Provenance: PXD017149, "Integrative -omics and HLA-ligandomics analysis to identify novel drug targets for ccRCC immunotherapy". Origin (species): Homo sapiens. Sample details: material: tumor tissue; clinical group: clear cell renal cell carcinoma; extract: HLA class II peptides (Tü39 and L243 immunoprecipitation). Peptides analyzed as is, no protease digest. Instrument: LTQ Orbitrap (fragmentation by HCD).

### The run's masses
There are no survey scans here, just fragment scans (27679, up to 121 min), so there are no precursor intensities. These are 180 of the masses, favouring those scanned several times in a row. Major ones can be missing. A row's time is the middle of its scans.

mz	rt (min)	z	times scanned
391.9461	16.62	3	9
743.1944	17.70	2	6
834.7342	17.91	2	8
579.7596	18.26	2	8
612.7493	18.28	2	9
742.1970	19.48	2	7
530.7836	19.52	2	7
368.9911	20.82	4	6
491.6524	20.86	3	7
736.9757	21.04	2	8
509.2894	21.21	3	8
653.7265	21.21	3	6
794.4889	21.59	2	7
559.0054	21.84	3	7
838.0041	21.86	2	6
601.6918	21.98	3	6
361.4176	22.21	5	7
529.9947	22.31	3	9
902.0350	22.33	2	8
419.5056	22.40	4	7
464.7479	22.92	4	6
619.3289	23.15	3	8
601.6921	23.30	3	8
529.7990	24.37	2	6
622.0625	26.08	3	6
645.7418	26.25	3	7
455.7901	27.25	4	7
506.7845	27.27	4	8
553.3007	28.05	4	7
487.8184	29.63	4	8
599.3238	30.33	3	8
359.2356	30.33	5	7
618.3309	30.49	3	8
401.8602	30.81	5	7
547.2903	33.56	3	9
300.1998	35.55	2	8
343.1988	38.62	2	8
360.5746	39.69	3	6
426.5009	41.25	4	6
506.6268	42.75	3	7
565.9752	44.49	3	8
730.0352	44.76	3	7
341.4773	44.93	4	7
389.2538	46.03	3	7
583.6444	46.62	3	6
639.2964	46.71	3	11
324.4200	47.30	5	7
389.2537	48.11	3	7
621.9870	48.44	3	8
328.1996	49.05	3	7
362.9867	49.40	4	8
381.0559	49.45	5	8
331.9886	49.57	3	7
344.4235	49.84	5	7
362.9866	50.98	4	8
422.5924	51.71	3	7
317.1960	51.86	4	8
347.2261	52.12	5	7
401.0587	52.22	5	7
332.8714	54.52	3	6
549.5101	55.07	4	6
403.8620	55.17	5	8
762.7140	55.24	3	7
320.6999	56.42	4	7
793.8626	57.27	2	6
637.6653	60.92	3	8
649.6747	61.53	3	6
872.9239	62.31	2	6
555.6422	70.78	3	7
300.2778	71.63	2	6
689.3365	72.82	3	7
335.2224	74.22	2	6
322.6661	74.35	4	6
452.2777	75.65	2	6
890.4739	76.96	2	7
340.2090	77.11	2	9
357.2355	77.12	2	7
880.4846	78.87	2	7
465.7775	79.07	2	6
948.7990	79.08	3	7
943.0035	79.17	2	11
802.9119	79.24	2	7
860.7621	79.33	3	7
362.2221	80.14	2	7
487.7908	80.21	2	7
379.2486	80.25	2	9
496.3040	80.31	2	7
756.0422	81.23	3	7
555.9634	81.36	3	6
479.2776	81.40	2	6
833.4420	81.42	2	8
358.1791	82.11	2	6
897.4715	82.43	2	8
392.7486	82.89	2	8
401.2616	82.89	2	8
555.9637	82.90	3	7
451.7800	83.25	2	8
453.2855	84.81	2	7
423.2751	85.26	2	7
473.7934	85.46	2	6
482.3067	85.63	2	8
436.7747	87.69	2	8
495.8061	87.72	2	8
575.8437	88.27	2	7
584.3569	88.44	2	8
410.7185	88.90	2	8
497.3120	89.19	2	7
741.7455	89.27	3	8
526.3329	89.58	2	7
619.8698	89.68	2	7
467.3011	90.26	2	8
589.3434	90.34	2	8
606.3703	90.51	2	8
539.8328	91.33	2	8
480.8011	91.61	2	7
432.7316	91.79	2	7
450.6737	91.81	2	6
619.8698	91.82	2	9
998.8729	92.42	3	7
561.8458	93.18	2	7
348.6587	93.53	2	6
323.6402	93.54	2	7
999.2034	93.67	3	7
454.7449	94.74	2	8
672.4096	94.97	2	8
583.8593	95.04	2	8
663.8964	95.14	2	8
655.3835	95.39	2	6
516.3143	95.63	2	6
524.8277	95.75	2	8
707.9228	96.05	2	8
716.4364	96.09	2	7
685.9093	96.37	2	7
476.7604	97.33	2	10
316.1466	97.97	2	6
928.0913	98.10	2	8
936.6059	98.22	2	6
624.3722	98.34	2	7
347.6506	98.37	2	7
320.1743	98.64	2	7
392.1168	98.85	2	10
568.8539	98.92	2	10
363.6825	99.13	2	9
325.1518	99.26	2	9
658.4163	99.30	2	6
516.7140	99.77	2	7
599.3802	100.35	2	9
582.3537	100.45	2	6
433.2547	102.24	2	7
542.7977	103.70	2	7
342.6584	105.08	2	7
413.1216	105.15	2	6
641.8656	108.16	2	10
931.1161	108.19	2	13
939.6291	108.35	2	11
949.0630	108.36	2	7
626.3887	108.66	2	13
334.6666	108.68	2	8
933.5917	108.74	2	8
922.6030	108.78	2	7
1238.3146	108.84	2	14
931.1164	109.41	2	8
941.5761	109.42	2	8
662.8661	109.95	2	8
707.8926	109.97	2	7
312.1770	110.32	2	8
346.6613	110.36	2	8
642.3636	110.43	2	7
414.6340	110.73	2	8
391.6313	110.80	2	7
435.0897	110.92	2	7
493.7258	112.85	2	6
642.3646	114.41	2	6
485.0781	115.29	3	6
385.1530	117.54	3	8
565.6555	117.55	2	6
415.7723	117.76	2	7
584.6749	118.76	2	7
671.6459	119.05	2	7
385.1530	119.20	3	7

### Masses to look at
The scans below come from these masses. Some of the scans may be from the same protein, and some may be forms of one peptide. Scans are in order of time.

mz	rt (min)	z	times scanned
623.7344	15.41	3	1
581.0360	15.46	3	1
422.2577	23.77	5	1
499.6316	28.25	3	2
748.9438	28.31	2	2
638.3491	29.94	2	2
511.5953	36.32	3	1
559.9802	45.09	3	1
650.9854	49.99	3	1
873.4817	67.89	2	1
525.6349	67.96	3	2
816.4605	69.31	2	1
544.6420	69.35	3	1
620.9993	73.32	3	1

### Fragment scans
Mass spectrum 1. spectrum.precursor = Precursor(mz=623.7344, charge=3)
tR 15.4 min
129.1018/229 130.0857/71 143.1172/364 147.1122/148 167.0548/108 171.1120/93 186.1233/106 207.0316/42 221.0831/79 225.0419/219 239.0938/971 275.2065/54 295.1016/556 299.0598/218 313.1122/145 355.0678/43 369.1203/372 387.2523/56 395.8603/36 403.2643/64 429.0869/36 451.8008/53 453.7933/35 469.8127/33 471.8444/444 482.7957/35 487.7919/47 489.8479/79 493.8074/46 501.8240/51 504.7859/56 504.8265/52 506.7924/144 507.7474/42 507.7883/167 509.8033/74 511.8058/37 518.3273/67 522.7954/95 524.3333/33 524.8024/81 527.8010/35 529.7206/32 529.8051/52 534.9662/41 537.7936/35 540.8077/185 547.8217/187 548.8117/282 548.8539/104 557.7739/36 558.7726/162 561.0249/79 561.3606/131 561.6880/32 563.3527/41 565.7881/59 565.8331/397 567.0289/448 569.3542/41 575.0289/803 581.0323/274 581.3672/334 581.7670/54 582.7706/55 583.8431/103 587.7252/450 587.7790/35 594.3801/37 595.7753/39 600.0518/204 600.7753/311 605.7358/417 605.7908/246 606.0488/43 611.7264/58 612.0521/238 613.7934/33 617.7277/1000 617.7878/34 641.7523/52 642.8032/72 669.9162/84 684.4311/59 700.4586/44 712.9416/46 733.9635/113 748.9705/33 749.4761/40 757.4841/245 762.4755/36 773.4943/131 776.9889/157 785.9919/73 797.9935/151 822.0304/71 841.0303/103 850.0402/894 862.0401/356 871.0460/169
What it could be:
1) AVGKNKRLTKGGKKGAKK (99%)
Labelled peaks: [(147.1122, "y1"), (275.2065, "y2"), (403.2643, "y4"), (773.4943, "y8"), (387.2523, "y8(2+)"), (501.8240, "y10(2+)"), (700.4586, "y13(2+)"), (757.4841, "y14(2+)"), (850.0402, "y16(2+)"), (567.0289, "y16(3+)"), (600.0518, "y17(3+)"), (171.1120, "b2"), (548.8539, "b10(2+)"), (669.9162, "b13(2+)"), (733.9635, "b14(2+)"), (762.4755, "b15(2+)"), (797.9935, "b16(2+)"), (862.0401, "b17(2+)"), (129.1018, "y1-H2O"), (130.0857, "y1-NH3"), (748.9705, "y14-NH3(2+)"), (841.0303, "y16-H2O(2+)"), (143.1172, "a2"), (617.7277, "prec-H2O(3+)"), (749.4761, "y14-NH3(2+) M+1")]

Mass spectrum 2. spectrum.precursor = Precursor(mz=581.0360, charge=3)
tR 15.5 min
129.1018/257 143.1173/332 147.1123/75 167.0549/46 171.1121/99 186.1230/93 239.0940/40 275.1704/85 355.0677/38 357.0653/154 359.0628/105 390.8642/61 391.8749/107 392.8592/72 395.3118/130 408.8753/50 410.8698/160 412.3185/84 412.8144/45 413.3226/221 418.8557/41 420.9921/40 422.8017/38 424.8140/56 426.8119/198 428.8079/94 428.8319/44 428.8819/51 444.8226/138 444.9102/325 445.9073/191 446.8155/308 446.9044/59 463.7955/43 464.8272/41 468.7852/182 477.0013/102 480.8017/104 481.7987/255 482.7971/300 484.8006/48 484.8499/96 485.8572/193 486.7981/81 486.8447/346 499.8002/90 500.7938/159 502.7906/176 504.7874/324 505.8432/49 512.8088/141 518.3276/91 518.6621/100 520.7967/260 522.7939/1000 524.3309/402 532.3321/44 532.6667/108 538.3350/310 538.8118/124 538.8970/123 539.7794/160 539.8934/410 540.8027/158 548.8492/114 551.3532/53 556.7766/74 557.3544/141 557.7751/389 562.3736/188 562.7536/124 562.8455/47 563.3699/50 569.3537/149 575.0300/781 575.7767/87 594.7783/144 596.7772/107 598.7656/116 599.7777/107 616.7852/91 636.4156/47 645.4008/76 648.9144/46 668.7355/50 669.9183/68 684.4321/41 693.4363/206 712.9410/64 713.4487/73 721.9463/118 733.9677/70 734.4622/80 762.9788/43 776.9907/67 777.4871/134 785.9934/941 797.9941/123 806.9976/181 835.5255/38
Against scan 1, the neutral mass is about 128.10 Da lighter. The peaks in common include scan 1's b2, b10(2+), b13(2+), b14(2+), b16(2+) and y1. Shifted by that mass, divided by the ion's charge: that scan's y4 to 275.1704 (y3 here), y8 to 645.4008 (y7 here), y13(2+) to 636.4156 (y12(2+) here), y14(2+) to 693.4363 (y13(2+) here), y16(2+) to 785.9934 (y15(2+) here).
What it could be:
1) AVGKNKRLTKGGKKGAK (99%)
Labelled peaks: [(147.1123, "y1"), (275.1704, "y3"), (645.4008, "y7"), (636.4156, "y12(2+)"), (693.4363, "y13(2+)"), (785.9934, "y15(2+)"), (524.3309, "y15(3+)"), (835.5255, "y16(2+)"), (557.3544, "y16(3+)"), (171.1121, "b2"), (484.8006, "b9(2+)"), (548.8492, "b10(2+)"), (669.9183, "b13(2+)"), (733.9677, "b14(2+)"), (797.9941, "b16(2+)"), (129.1018, "y1-H2O"), (684.4321, "y13-H2O(2+)"), (776.9907, "y15-H2O(2+)"), (777.4871, "y15-NH3(2+)"), (143.1173, "a2"), (575.0300, "prec-H2O(3+)")]

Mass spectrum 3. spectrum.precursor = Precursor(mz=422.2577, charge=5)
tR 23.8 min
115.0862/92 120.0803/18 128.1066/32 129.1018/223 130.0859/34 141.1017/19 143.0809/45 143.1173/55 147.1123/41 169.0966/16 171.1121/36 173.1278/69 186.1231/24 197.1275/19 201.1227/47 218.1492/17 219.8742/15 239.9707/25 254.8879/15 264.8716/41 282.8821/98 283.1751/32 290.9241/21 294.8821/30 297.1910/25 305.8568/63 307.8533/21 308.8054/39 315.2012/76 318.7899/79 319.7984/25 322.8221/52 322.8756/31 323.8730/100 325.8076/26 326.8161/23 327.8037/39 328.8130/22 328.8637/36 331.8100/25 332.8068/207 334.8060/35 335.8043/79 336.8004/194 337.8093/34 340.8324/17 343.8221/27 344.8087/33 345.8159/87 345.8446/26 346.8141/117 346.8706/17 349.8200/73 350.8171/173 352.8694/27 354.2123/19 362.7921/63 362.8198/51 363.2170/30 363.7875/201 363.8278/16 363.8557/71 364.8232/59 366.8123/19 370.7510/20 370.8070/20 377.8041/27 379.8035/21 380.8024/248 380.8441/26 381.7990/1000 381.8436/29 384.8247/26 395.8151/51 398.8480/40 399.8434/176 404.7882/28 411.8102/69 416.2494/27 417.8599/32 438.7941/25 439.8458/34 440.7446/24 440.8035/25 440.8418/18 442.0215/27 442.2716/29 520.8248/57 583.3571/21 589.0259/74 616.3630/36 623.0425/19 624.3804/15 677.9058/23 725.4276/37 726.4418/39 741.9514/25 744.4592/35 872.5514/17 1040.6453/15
What it could be:
1) AAVTPGKKAAATPAKKTVTPAK (90%)
Labelled peaks: [(147.1123, "y1"), (218.1492, "y2"), (315.2012, "y3"), (416.2494, "y4"), (616.3630, "y6"), (744.4592, "y7"), (872.5514, "y8"), (1040.6453, "y10"), (520.8248, "y10(2+)"), (677.9058, "y14(2+)"), (741.9514, "y15(2+)"), (589.0259, "y18(3+)"), (143.0809, "b2"), (129.1018, "y1-H2O"), (130.0859, "y1-NH3"), (201.1227, "y2-NH3"), (297.1910, "y3-H2O"), (726.4418, "y7-H2O"), (115.0862, "a2")]

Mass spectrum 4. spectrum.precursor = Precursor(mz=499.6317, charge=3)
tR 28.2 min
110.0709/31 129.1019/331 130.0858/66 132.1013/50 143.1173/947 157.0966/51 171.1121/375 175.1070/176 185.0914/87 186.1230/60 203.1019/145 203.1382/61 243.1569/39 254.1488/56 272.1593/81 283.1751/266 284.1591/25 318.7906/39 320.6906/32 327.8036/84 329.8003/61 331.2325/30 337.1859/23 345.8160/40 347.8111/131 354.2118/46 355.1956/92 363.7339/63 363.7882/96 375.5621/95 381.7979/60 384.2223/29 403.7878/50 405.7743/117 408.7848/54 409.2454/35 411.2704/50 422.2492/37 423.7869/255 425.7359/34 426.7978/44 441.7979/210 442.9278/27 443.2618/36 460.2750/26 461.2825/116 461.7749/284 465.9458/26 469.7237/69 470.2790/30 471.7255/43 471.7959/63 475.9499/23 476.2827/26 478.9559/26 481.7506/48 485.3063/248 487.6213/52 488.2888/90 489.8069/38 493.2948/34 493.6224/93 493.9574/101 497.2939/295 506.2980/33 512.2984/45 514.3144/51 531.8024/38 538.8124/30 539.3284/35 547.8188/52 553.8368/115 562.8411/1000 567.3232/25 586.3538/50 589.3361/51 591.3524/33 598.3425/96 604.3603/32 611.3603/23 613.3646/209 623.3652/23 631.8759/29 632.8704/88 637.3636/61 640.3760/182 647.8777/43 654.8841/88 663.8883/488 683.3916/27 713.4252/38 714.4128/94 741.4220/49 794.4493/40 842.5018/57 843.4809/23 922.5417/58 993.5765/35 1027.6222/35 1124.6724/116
What it could be:
1) AVTTPGKKGATPGKAL (99%)
Labelled peaks: [(132.1013, "y1"), (203.1382, "y2"), (331.2325, "y3"), (485.3063, "y5"), (243.1569, "y5(2+)"), (586.3538, "y6"), (714.4128, "y8"), (842.5018, "y9"), (1027.6222, "y11"), (514.3144, "y11(2+)"), (1124.6724, "y12"), (562.8411, "y12(2+)"), (613.3646, "y13(2+)"), (409.2454, "y13(3+)"), (663.8883, "y14(2+)"), (442.9278, "y14(3+)"), (713.4252, "y15(2+)"), (475.9499, "y15(3+)"), (171.1121, "b2"), (272.1593, "b3"), (647.8777, "b14(2+)"), (683.3916, "b15(2+)"), (553.8368, "y12-H2O(2+)"), (604.3603, "y13-H2O(2+)"), (654.8841, "y14-H2O(2+)"), (254.1488, "b3-H2O"), (355.1956, "b4-H2O"), (637.3636, "b7-H2O"), (143.1173, "a2"), (493.6224, "prec-H2O(3+)"), (493.9574, "prec-NH3(3+)"), (175.1070, "TT-CO internal"), (185.0914, "TT-H2O internal"), (186.1230, "GK internal"), (203.1019, "TT internal"), (283.1751, "PGK internal"), (354.2118, "PGKA internal"), (384.2223, "TPGK internal"), (411.2704, "PGKK internal"), (539.3284, "PGKKGA internal"), (443.2618, "y14(3+) M+1"), (476.2827, "y15(3+) M+1")]

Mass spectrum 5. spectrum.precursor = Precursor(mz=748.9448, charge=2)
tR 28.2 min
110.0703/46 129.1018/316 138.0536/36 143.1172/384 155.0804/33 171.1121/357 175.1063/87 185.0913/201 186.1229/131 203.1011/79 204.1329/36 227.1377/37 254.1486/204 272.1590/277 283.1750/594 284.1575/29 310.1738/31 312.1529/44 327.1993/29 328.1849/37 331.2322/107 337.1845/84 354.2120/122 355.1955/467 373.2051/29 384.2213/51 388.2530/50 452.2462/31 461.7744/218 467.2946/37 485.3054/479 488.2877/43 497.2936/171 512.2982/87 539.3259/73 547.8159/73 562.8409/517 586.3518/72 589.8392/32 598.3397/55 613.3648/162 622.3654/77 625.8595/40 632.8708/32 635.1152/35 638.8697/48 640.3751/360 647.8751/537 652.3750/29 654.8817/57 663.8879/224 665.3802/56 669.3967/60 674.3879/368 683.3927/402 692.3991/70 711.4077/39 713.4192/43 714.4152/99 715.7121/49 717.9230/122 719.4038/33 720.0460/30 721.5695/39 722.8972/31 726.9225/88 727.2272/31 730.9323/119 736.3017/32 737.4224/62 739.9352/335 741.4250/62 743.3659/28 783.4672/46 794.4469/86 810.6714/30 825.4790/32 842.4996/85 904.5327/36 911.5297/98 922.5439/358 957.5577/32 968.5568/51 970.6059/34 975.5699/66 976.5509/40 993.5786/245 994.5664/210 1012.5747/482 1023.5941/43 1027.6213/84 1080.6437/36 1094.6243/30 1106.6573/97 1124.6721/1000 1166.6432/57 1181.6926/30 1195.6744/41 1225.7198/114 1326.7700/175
Same neutral mass as scan 4, in a different charge state and at about the same time. The peaks in common include scan 4's y8, y9, y11, y12, y12(2+), y13(2+), y14(2+) and y15(2+).
What it could be:
1) AVTTPGKKGATPGKAL (99%)
Labelled peaks: [(331.2322, "y3"), (388.2530, "y4"), (485.3054, "y5"), (586.3518, "y6"), (714.4152, "y8"), (842.4996, "y9"), (970.6059, "y10"), (1027.6213, "y11"), (1124.6721, "y12"), (562.8409, "y12(2+)"), (1225.7198, "y13"), (613.3648, "y13(2+)"), (1326.7700, "y14"), (663.8879, "y14(2+)"), (713.4192, "y15(2+)"), (171.1121, "b2"), (272.1590, "b3"), (373.2051, "b4"), (783.4672, "b8"), (911.5297, "b10"), (1012.5747, "b11"), (1166.6432, "b13"), (647.8751, "b14(2+)"), (683.3927, "b15(2+)"), (825.4790, "y9-NH3"), (1106.6573, "y12-H2O"), (654.8817, "y14-H2O(2+)"), (254.1486, "b3-H2O"), (355.1955, "b4-H2O"), (452.2462, "b5-H2O"), (994.5664, "b11-H2O"), (638.8697, "b14-H2O(2+)"), (674.3879, "b15-H2O(2+)"), (143.1172, "a2"), (739.9352, "prec-H2O(2+)"), (155.0804, "PG internal"), (175.1063, "TT-CO internal"), (185.0913, "TT-H2O internal"), (186.1229, "GK internal"), (203.1011, "TT internal"), (283.1750, "PGK internal"), (354.2120, "PGKA internal"), (384.2213, "TPGK internal"), (539.3259, "PGKKGA internal")]

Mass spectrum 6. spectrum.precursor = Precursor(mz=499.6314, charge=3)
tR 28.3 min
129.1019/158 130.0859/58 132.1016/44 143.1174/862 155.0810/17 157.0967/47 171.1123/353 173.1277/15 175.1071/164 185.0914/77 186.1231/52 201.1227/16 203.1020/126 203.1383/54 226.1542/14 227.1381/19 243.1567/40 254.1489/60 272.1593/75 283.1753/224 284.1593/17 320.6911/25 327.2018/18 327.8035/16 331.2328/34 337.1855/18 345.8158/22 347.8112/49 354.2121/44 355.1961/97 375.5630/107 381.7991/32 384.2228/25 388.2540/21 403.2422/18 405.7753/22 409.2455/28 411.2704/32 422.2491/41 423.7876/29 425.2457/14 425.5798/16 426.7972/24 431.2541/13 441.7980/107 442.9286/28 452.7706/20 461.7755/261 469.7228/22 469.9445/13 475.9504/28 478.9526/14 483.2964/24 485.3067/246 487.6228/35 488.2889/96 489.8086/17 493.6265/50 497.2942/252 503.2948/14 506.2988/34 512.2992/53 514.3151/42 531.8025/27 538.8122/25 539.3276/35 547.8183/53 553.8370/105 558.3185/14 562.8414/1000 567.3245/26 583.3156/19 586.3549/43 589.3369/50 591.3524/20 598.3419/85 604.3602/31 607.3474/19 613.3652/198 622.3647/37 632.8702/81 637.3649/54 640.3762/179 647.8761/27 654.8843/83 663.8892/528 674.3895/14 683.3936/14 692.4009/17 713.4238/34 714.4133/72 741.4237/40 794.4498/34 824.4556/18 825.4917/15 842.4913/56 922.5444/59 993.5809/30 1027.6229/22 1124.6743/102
The same precursor as scan 4 and at about the same time. Shared peaks include that scan's y12, y12(2+), y13(2+), y13(3+), y14(2+), y14(3+), y15(2+) and y15(3+).
What it could be:
1) AVTTPGKKGATPGKAL (99%)
Labelled peaks: [(132.1016, "y1"), (203.1383, "y2"), (331.2328, "y3"), (388.2540, "y4"), (485.3067, "y5"), (243.1567, "y5(2+)"), (586.3549, "y6"), (714.4133, "y8"), (1027.6229, "y11"), (514.3151, "y11(2+)"), (1124.6743, "y12"), (562.8414, "y12(2+)"), (613.3652, "y13(2+)"), (409.2455, "y13(3+)"), (663.8892, "y14(2+)"), (442.9286, "y14(3+)"), (713.4238, "y15(2+)"), (475.9504, "y15(3+)"), (171.1123, "b2"), (272.1593, "b3"), (647.8761, "b14(2+)"), (683.3936, "b15(2+)"), (553.8370, "y12-H2O(2+)"), (604.3602, "y13-H2O(2+)"), (654.8843, "y14-H2O(2+)"), (254.1489, "b3-H2O"), (355.1961, "b4-H2O"), (637.3649, "b7-H2O"), (674.3895, "b15-H2O(2+)"), (143.1174, "a2"), (493.6265, "prec-H2O(3+)"), (155.0810, "PG internal"), (173.1277, "VT-CO internal"), (175.1071, "TT-CO internal"), (185.0914, "TT-H2O internal"), (186.1231, "GK internal"), (201.1227, "VT internal"), (203.1020, "TT internal"), (283.1753, "PGK internal"), (354.2121, "PGKA internal"), (384.2228, "TPGK internal"), (411.2704, "PGKK internal"), (539.3276, "PGKKGA internal")]

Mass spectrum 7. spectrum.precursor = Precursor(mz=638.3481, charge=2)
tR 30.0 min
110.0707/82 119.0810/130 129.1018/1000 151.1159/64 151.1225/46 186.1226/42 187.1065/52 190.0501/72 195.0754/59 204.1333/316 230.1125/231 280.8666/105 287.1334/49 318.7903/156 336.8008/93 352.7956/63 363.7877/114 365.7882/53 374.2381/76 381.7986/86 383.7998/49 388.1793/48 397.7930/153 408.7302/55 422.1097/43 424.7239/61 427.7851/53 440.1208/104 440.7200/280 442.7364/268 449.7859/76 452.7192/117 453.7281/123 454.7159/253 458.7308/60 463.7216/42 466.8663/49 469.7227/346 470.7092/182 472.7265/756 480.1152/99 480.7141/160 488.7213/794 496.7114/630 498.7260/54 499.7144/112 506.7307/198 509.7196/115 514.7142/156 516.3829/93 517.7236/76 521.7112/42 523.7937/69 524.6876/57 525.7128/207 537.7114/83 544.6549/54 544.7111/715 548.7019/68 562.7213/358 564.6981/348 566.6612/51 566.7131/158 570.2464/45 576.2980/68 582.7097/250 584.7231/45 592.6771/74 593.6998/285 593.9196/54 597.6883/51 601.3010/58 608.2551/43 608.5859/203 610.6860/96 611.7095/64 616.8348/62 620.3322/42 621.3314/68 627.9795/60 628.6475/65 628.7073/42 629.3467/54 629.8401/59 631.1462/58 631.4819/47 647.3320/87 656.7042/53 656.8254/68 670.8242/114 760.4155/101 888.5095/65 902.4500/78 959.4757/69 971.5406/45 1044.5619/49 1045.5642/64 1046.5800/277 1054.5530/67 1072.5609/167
What it could be:
1) TQGTKIASDGLKG (90%)
Labelled peaks: [(204.1333, "y2"), (374.2381, "y4"), (576.2980, "y6"), (647.3320, "y7"), (760.4155, "y8"), (888.5095, "y9"), (1046.5800, "y11"), (523.7937, "y11(2+)"), (230.1125, "b2"), (287.1334, "b3"), (388.1793, "b4"), (902.4500, "b9"), (959.4757, "b10"), (1072.5609, "b11"), (186.1226, "y2-H2O"), (187.1065, "y2-NH3"), (971.5406, "y10-H2O"), (1054.5530, "b11-H2O"), (1044.5619, "a11"), (629.3467, "prec-H2O(2+)")]

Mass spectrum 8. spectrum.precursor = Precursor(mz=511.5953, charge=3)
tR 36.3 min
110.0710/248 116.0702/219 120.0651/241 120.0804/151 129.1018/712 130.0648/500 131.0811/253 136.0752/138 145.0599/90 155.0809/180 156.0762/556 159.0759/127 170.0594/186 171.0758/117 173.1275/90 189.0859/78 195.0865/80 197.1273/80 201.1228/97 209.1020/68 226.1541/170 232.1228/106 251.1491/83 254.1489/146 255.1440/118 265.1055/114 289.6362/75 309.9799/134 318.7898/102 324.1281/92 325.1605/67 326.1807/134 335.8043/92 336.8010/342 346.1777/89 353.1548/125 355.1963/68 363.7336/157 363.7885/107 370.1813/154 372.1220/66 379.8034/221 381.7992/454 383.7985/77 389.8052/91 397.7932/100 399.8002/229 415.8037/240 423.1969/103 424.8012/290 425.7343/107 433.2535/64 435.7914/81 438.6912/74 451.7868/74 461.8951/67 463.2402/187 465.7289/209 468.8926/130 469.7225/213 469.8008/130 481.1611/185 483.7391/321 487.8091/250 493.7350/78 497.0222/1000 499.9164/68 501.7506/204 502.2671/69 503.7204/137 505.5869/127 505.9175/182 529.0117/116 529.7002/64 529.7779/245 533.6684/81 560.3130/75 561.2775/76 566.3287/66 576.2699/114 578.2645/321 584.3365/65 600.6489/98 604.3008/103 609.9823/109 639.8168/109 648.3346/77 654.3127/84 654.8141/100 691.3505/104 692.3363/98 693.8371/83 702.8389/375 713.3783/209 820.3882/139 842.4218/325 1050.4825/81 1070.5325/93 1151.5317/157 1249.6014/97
What it could be:
1) KPGVTTEEIDHAVH (99%)
Labelled peaks: [(156.0762, "y1"), (255.1440, "y2"), (326.1807, "y3"), (463.2402, "y4"), (232.1228, "y4(2+)"), (578.2645, "y5"), (289.6362, "y5(2+)"), (691.3505, "y6"), (346.1777, "y6(2+)"), (820.3882, "y7"), (1050.4825, "y9"), (1151.5317, "y10"), (576.2699, "y10(2+)"), (654.3127, "y12(2+)"), (702.8389, "y13(2+)"), (468.8926, "y13(3+)"), (226.1541, "b2"), (584.3365, "b6"), (713.3783, "b7"), (842.4218, "b8"), (1070.5325, "b10"), (604.3008, "b11(2+)"), (639.8168, "b12(2+)"), (693.8371, "y13-H2O(2+)"), (566.3287, "b6-H2O"), (505.5869, "prec-H2O(3+)"), (505.9175, "prec-NH3(3+)"), (254.1489, "PGV internal"), (324.1281, "DHA internal"), (355.1963, "PGVT internal"), (423.1969, "DHAV internal"), (110.0710, "imm(H)"), (654.8141, "y12(2+) M+1")]

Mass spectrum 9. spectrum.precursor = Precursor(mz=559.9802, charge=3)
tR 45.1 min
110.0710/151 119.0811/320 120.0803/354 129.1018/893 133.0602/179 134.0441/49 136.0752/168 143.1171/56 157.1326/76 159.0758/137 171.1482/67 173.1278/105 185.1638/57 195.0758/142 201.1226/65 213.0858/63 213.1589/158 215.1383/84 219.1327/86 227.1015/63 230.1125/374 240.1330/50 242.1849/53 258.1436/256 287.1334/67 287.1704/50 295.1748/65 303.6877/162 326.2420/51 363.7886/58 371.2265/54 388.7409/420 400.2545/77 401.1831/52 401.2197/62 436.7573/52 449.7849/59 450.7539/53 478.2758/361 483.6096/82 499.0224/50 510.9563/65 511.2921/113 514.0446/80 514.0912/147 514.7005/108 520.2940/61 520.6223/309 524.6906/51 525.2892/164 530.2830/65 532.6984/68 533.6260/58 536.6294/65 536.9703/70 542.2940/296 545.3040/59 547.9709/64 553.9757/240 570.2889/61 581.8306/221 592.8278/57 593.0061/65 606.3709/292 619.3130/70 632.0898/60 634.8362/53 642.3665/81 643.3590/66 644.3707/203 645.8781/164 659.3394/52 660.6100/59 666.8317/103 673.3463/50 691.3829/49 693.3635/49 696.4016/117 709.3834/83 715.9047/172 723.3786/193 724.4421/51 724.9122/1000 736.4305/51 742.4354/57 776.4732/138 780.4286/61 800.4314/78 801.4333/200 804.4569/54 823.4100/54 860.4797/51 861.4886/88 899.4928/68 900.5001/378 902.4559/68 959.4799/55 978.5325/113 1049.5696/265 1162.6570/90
Relative to scan 7, this peptide measures about 402.24 Da heavier. Shared peaks include that scan's b2, b3, b9 and b10. Moved by the same mass: scan 7's y2 to 606.3709 (y5 here), y4 to 776.4732 (y7 here), y6 to 978.5325 (y9 here), y7 to 1049.5696 (y10 here), y8 to 1162.6570 (y11 here).
What it could be:
1) TQGTKIASDGLKGRVF (99%)
Labelled peaks: [(478.2758, "y4"), (606.3709, "y5"), (303.6877, "y5(2+)"), (776.4732, "y7"), (388.7409, "y7(2+)"), (978.5325, "y9"), (1049.5696, "y10"), (525.2892, "y10(2+)"), (1162.6570, "y11"), (581.8306, "y11(2+)"), (645.8781, "y12(2+)"), (696.4016, "y13(2+)"), (724.9122, "y14(2+)"), (483.6096, "y14(3+)"), (230.1125, "b2"), (287.1334, "b3"), (902.4559, "b9"), (959.4799, "b10"), (295.1748, "y5-NH3(2+)"), (715.9047, "y14-H2O(2+)"), (780.4286, "y15-NH3(2+)"), (213.0858, "b2-NH3"), (553.9757, "prec-H2O(3+)"), (287.1704, "GTK internal"), (400.2545, "GTKI internal"), (120.0803, "imm(F)")]

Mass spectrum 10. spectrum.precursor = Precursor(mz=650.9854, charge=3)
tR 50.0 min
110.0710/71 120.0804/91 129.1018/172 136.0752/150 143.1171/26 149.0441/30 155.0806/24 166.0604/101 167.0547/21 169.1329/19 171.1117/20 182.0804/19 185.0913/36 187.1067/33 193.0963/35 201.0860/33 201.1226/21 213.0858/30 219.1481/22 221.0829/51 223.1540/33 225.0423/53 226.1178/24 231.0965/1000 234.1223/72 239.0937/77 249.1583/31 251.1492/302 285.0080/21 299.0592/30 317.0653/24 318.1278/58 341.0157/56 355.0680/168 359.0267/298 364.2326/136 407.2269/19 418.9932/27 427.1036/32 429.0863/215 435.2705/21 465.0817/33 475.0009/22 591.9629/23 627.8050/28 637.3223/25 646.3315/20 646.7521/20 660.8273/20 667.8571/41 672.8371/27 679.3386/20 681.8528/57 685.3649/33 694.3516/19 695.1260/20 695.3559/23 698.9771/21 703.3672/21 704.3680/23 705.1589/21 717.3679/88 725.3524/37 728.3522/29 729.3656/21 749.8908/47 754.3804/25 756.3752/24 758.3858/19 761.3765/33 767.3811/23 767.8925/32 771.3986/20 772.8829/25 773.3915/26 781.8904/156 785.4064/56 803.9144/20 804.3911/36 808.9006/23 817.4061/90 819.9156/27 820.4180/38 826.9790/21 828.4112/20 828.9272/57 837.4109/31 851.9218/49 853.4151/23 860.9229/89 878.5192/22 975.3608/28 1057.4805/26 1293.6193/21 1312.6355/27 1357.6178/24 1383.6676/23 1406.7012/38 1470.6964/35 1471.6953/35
What it could be:
1) IHLAKRFYDM(ox)AAEASPD (99%)
Labelled peaks: [(231.0965, "y2"), (318.1278, "y3"), (251.1492, "b2"), (364.2326, "b3"), (435.2705, "b4"), (646.3315, "b10(2+)"), (681.8528, "b11(2+)"), (717.3679, "b12(2+)"), (781.8904, "b13(2+)"), (817.4061, "b14(2+)"), (860.9229, "b15(2+)"), (213.0858, "y2-H2O"), (637.3223, "b10-H2O(2+)"), (772.8829, "b13-H2O(2+)"), (808.9006, "b14-NH3(2+)"), (851.9218, "b15-H2O(2+)"), (223.1540, "a2"), (185.0913, "SP internal"), (201.0860, "AE internal"), (110.0710, "imm(H)"), (120.0804, "imm(F)"), (136.0752, "imm(Y)"), (773.3915, "b13-H2O(2+) M+1")]

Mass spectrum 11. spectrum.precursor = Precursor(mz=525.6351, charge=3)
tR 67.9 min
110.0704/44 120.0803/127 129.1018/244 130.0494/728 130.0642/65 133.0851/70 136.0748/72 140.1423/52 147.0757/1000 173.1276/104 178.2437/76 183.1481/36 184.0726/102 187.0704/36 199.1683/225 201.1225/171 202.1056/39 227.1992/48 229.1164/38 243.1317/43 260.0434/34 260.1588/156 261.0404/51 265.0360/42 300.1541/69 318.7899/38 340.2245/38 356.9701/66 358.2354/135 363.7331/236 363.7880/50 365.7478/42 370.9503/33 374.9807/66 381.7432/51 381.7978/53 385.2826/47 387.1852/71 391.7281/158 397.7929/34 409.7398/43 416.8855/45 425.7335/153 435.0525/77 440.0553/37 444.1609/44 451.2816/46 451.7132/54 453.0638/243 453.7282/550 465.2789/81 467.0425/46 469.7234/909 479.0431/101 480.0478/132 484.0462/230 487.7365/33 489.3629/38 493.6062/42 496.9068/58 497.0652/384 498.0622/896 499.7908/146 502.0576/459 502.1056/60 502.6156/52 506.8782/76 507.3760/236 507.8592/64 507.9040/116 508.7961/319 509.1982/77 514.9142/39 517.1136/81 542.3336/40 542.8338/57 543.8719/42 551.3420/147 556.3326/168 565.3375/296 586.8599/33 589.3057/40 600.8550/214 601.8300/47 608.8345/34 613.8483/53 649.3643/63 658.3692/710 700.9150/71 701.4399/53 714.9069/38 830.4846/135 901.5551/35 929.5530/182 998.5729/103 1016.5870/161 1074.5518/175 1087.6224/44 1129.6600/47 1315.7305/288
What it could be:
1) LKGRVFEVSLADLQ (99%)
Labelled peaks: [(147.0757, "y1"), (260.1588, "y2"), (701.4399, "b6"), (830.4846, "b7"), (929.5530, "b8"), (465.2789, "b8(2+)"), (1016.5870, "b9"), (508.7961, "b9(2+)"), (1129.6600, "b10"), (565.3375, "b10(2+)"), (600.8550, "b11(2+)"), (1315.7305, "b12"), (658.3692, "b12(2+)"), (714.9069, "b13(2+)"), (130.0494, "y1-NH3"), (243.1317, "y2-NH3"), (998.5729, "b9-H2O"), (499.7908, "b9-H2O(2+)"), (556.3326, "b10-H2O(2+)"), (649.3643, "b12-H2O(2+)"), (901.5551, "a8"), (300.1541, "LAD internal"), (387.1852, "SLAD internal"), (120.0803, "imm(F)")]

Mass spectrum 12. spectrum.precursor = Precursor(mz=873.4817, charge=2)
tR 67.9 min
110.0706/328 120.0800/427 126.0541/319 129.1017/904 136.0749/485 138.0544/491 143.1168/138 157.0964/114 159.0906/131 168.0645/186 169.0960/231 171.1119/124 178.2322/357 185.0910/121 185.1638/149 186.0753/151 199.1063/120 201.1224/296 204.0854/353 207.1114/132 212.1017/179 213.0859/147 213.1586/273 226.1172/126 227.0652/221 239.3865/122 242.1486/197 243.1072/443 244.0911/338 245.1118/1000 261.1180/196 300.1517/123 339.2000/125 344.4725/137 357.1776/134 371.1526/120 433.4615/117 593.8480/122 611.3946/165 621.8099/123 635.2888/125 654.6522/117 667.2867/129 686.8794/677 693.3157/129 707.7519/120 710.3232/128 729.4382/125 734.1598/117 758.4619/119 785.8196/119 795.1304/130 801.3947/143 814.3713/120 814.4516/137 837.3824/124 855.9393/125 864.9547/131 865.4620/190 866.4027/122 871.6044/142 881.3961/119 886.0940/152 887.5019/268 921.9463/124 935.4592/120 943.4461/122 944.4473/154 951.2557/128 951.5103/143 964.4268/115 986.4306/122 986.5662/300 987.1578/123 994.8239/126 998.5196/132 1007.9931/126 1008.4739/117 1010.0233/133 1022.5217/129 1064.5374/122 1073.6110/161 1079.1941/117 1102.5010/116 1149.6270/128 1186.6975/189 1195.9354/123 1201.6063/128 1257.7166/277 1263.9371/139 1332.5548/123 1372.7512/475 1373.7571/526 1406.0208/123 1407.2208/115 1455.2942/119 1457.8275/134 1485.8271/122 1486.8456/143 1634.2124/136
What it could be:
1) GLKGRVFEVSLADLQN (99%)
Labelled peaks: [(261.1180, "y2"), (171.1119, "b2"), (611.3946, "b6"), (758.4619, "b7"), (887.5019, "b8"), (986.5662, "b9"), (1073.6110, "b10"), (1186.6975, "b11"), (593.8480, "b11(2+)"), (1257.7166, "b12"), (1372.7512, "b13"), (686.8794, "b13(2+)"), (1485.8271, "b14"), (243.1072, "y2-H2O"), (244.0911, "y2-NH3"), (357.1776, "y3-NH3"), (339.2000, "b4-NH3"), (143.1168, "a2"), (864.9547, "prec-NH3(2+)"), (300.1517, "LAD internal"), (120.0800, "imm(F)"), (865.4620, "prec-NH3(2+) M+1"), (1373.7571, "b13 M+1")]

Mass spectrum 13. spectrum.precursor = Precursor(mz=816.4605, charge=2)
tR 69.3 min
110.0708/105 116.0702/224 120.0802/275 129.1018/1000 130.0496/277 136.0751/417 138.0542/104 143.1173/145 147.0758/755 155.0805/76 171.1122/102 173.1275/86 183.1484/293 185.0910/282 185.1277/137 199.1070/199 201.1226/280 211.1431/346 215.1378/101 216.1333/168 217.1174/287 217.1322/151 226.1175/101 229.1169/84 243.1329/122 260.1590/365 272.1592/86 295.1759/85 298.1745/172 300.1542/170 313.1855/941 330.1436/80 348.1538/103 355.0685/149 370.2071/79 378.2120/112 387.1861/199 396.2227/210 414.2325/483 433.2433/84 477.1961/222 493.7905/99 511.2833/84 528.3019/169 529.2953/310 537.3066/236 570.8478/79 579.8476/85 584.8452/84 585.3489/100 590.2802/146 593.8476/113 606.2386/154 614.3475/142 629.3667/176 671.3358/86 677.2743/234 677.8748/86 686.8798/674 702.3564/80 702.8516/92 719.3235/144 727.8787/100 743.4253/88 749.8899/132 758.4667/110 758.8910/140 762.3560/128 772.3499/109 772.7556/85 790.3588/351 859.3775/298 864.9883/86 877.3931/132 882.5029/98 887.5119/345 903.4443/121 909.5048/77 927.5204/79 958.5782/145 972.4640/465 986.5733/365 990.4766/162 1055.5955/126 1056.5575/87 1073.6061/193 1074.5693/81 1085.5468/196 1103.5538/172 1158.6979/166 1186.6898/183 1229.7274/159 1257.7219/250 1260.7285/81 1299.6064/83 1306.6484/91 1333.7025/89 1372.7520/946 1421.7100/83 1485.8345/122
Compared with scan 11, the neutral mass is about 57.02 Da heavier. Shared peaks include that scan's y1 and y2. Shifted by that mass, divided by the ion's charge: scan 11's b6 to 758.4667 (b7 here), b7 to 887.5119 (b8 here), b8 to 986.5733 (b9 here), b8(2+) to 493.7905 (b9(2+) here), b9 to 1073.6061 (b10 here).
What it could be:
1) GLKGRVFEVSLADLQ (99%)
Labelled peaks: [(147.0758, "y1"), (260.1590, "y2"), (1333.7025, "y12"), (171.1122, "b2"), (758.4667, "b7"), (887.5119, "b8"), (986.5733, "b9"), (493.7905, "b9(2+)"), (1073.6061, "b10"), (537.3066, "b10(2+)"), (1186.6898, "b11"), (593.8476, "b11(2+)"), (1257.7219, "b12"), (629.3667, "b12(2+)"), (1372.7520, "b13"), (686.8798, "b13(2+)"), (1485.8345, "b14"), (743.4253, "b14(2+)"), (130.0496, "y1-NH3"), (243.1329, "y2-NH3"), (1103.5538, "y10-NH3"), (1055.5955, "b10-H2O"), (528.3019, "b10-H2O(2+)"), (584.8452, "b11-H2O(2+)"), (677.8748, "b13-H2O(2+)"), (143.1173, "a2"), (958.5782, "a9"), (1158.6979, "a11"), (1229.7274, "a12"), (272.1592, "SLA internal"), (300.1542, "LAD internal"), (387.1861, "SLAD internal"), (120.0802, "imm(F)"), (585.3489, "b11-H2O(2+) M+1")]

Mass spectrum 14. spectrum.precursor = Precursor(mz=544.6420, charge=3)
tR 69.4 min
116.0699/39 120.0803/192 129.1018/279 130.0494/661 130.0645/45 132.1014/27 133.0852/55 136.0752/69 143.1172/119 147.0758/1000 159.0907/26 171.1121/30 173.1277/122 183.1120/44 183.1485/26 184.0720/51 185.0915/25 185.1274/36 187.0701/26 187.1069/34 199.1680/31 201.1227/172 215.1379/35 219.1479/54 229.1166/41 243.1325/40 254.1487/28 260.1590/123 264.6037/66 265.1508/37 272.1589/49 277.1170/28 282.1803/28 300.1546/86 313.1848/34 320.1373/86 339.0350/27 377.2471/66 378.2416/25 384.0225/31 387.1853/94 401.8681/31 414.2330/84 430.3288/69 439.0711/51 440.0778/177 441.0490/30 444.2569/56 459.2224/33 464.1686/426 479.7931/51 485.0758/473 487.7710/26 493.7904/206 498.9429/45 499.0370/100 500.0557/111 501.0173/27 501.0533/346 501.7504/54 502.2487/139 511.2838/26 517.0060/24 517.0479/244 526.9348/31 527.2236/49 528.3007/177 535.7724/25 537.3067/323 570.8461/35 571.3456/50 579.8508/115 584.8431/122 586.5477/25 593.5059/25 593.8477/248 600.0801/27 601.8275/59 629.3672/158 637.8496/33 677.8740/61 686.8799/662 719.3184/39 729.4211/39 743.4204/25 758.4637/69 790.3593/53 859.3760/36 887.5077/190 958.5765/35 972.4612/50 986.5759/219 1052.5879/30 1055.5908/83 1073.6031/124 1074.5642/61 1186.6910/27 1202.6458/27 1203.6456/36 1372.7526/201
Same neutral mass as scan 13, at another charge and at about the same time. The peaks in common include scan 13's b11, b11(2+), b12(2+), b13, b13(2+), b14(2+), y1 and y2.
What it could be:
1) GLKGRVFEVSLADLQ (99%)
Labelled peaks: [(147.0758, "y1"), (260.1590, "y2"), (171.1121, "b2"), (758.4637, "b7"), (887.5077, "b8"), (444.2569, "b8(2+)"), (986.5759, "b9"), (493.7904, "b9(2+)"), (1073.6031, "b10"), (537.3067, "b10(2+)"), (1186.6910, "b11"), (593.8477, "b11(2+)"), (629.3672, "b12(2+)"), (1372.7526, "b13"), (686.8799, "b13(2+)"), (743.4204, "b14(2+)"), (130.0494, "y1-NH3"), (243.1325, "y2-NH3"), (282.1803, "b3-NH3"), (1055.5908, "b10-H2O"), (528.3007, "b10-H2O(2+)"), (584.8431, "b11-H2O(2+)"), (677.8740, "b13-H2O(2+)"), (143.1172, "a2"), (958.5765, "a9"), (173.1277, "SL-CO internal"), (183.1120, "SL-H2O internal"), (185.1274, "LA internal"), (187.0701, "AD internal"), (187.1069, "VS internal"), (201.1227, "SL internal"), (229.1166, "EV internal"), (254.1487, "SLA-H2O internal"), (272.1589, "SLA internal"), (277.1170, "FE internal"), (300.1546, "LAD internal"), (387.1853, "SLAD internal"), (120.0803, "imm(F)")]

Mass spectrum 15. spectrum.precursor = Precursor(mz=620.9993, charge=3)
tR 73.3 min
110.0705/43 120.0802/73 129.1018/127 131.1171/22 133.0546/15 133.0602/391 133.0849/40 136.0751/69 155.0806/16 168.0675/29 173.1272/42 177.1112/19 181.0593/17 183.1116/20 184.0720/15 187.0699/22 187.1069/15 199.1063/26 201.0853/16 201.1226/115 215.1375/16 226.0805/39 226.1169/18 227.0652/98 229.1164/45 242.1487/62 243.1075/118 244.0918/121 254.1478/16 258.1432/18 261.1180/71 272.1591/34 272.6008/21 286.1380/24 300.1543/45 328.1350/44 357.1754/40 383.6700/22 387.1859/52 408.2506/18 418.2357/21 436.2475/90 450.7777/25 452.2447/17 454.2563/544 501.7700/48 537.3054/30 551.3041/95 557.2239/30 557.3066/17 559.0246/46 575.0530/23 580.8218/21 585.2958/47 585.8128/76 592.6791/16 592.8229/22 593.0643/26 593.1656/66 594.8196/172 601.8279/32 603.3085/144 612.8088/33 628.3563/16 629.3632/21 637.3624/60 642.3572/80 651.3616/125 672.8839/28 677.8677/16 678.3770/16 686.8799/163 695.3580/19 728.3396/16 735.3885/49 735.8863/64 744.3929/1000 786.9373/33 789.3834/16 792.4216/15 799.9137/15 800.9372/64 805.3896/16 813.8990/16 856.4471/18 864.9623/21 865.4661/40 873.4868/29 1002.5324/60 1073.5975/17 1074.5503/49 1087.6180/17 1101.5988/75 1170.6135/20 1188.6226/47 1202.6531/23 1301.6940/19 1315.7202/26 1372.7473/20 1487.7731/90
Relative to scan 12, this peptide measures about 115.03 Da heavier. Recurring here: scan 12's y2. Moved by the same mass: scan 12's b2 to 286.1380 (b3 here), b7 to 873.4868 (b8 here), b8 to 1002.5324 (b9 here), b9 to 1101.5988 (b10 here), b10 to 1188.6226 (b11 here).
What it could be:
1) DGLKGRVFEVSLADLQN (99%)
Labelled peaks: [(133.0602, "y1"), (261.1180, "y2"), (286.1380, "b3"), (873.4868, "b8"), (1002.5324, "b9"), (501.7700, "b9(2+)"), (1101.5988, "b10"), (551.3041, "b10(2+)"), (1188.6226, "b11"), (594.8196, "b11(2+)"), (651.3616, "b12(2+)"), (1372.7473, "b13"), (686.8799, "b13(2+)"), (1487.7731, "b14"), (744.3929, "b14(2+)"), (800.9372, "b15(2+)"), (864.9623, "b16(2+)"), (243.1075, "y2-H2O"), (244.0918, "y2-NH3"), (357.1754, "y3-NH3"), (199.1063, "b4-NH3(2+)"), (1170.6135, "b11-H2O"), (585.8128, "b11-H2O(2+)"), (642.3572, "b12-H2O(2+)"), (677.8677, "b13-H2O(2+)"), (735.3885, "b14-H2O(2+)"), (735.8863, "b14-NH3(2+)"), (792.4216, "b15-NH3(2+)"), (856.4471, "b16-NH3(2+)"), (258.1432, "a3"), (173.1272, "SL-CO internal"), (183.1116, "SL-H2O internal"), (187.0699, "AD internal"), (187.1069, "VS internal"), (201.1226, "SL internal"), (229.1164, "EV internal"), (242.1487, "LQ internal"), (254.1478, "SLA-H2O internal"), (272.1591, "SLA internal"), (300.1543, "LAD internal"), (387.1859, "SLAD internal"), (120.0802, "imm(F)"), (865.4661, "b16(2+) M+1")]

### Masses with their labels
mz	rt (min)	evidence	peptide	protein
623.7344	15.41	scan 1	AVGKNKRLTKGGKKGAKK	RPS3A
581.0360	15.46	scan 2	AVGKNKRLTKGGKKGAK	RPS3A
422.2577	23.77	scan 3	AAVTPGKKAAATPAKKTVTPAK	NCL
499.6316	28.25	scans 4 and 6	AVTTPGKKGATPGKAL	NCL
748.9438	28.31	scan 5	AVTTPGKKGATPGKAL	NCL
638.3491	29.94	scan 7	TQGTKIASDGLKG	RPS3A
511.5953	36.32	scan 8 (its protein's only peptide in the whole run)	KPGVTTEEIDHAVH	METAP1 (rests on one peptide)
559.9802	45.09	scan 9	TQGTKIASDGLKGRVF	RPS3A
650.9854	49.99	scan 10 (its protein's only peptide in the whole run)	IHLAKRFYDM(ox)AAEASPD	SEL1L (rests on one peptide)
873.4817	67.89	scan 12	GLKGRVFEVSLADLQN	RPS3A
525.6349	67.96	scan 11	LKGRVFEVSLADLQ	RPS3A
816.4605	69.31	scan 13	GLKGRVFEVSLADLQ	RPS3A
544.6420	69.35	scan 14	GLKGRVFEVSLADLQ	RPS3A
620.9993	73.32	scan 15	DGLKGRVFEVSLADLQN	RPS3A

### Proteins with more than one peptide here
- Scans 1, 2, 7, 9, 11, 12, 13, 14 and 15: 8 peptides of Small ribosomal subunit protein eS1 (RPS3A, P61247). These scans cover residues 2-19 and 52-76 of its 264 residues.
- Scans 3, 4, 5 and 6: 2 peptides of Nucleolin (NCL, P19338). These scans cover residues 81-118 of its 710 residues.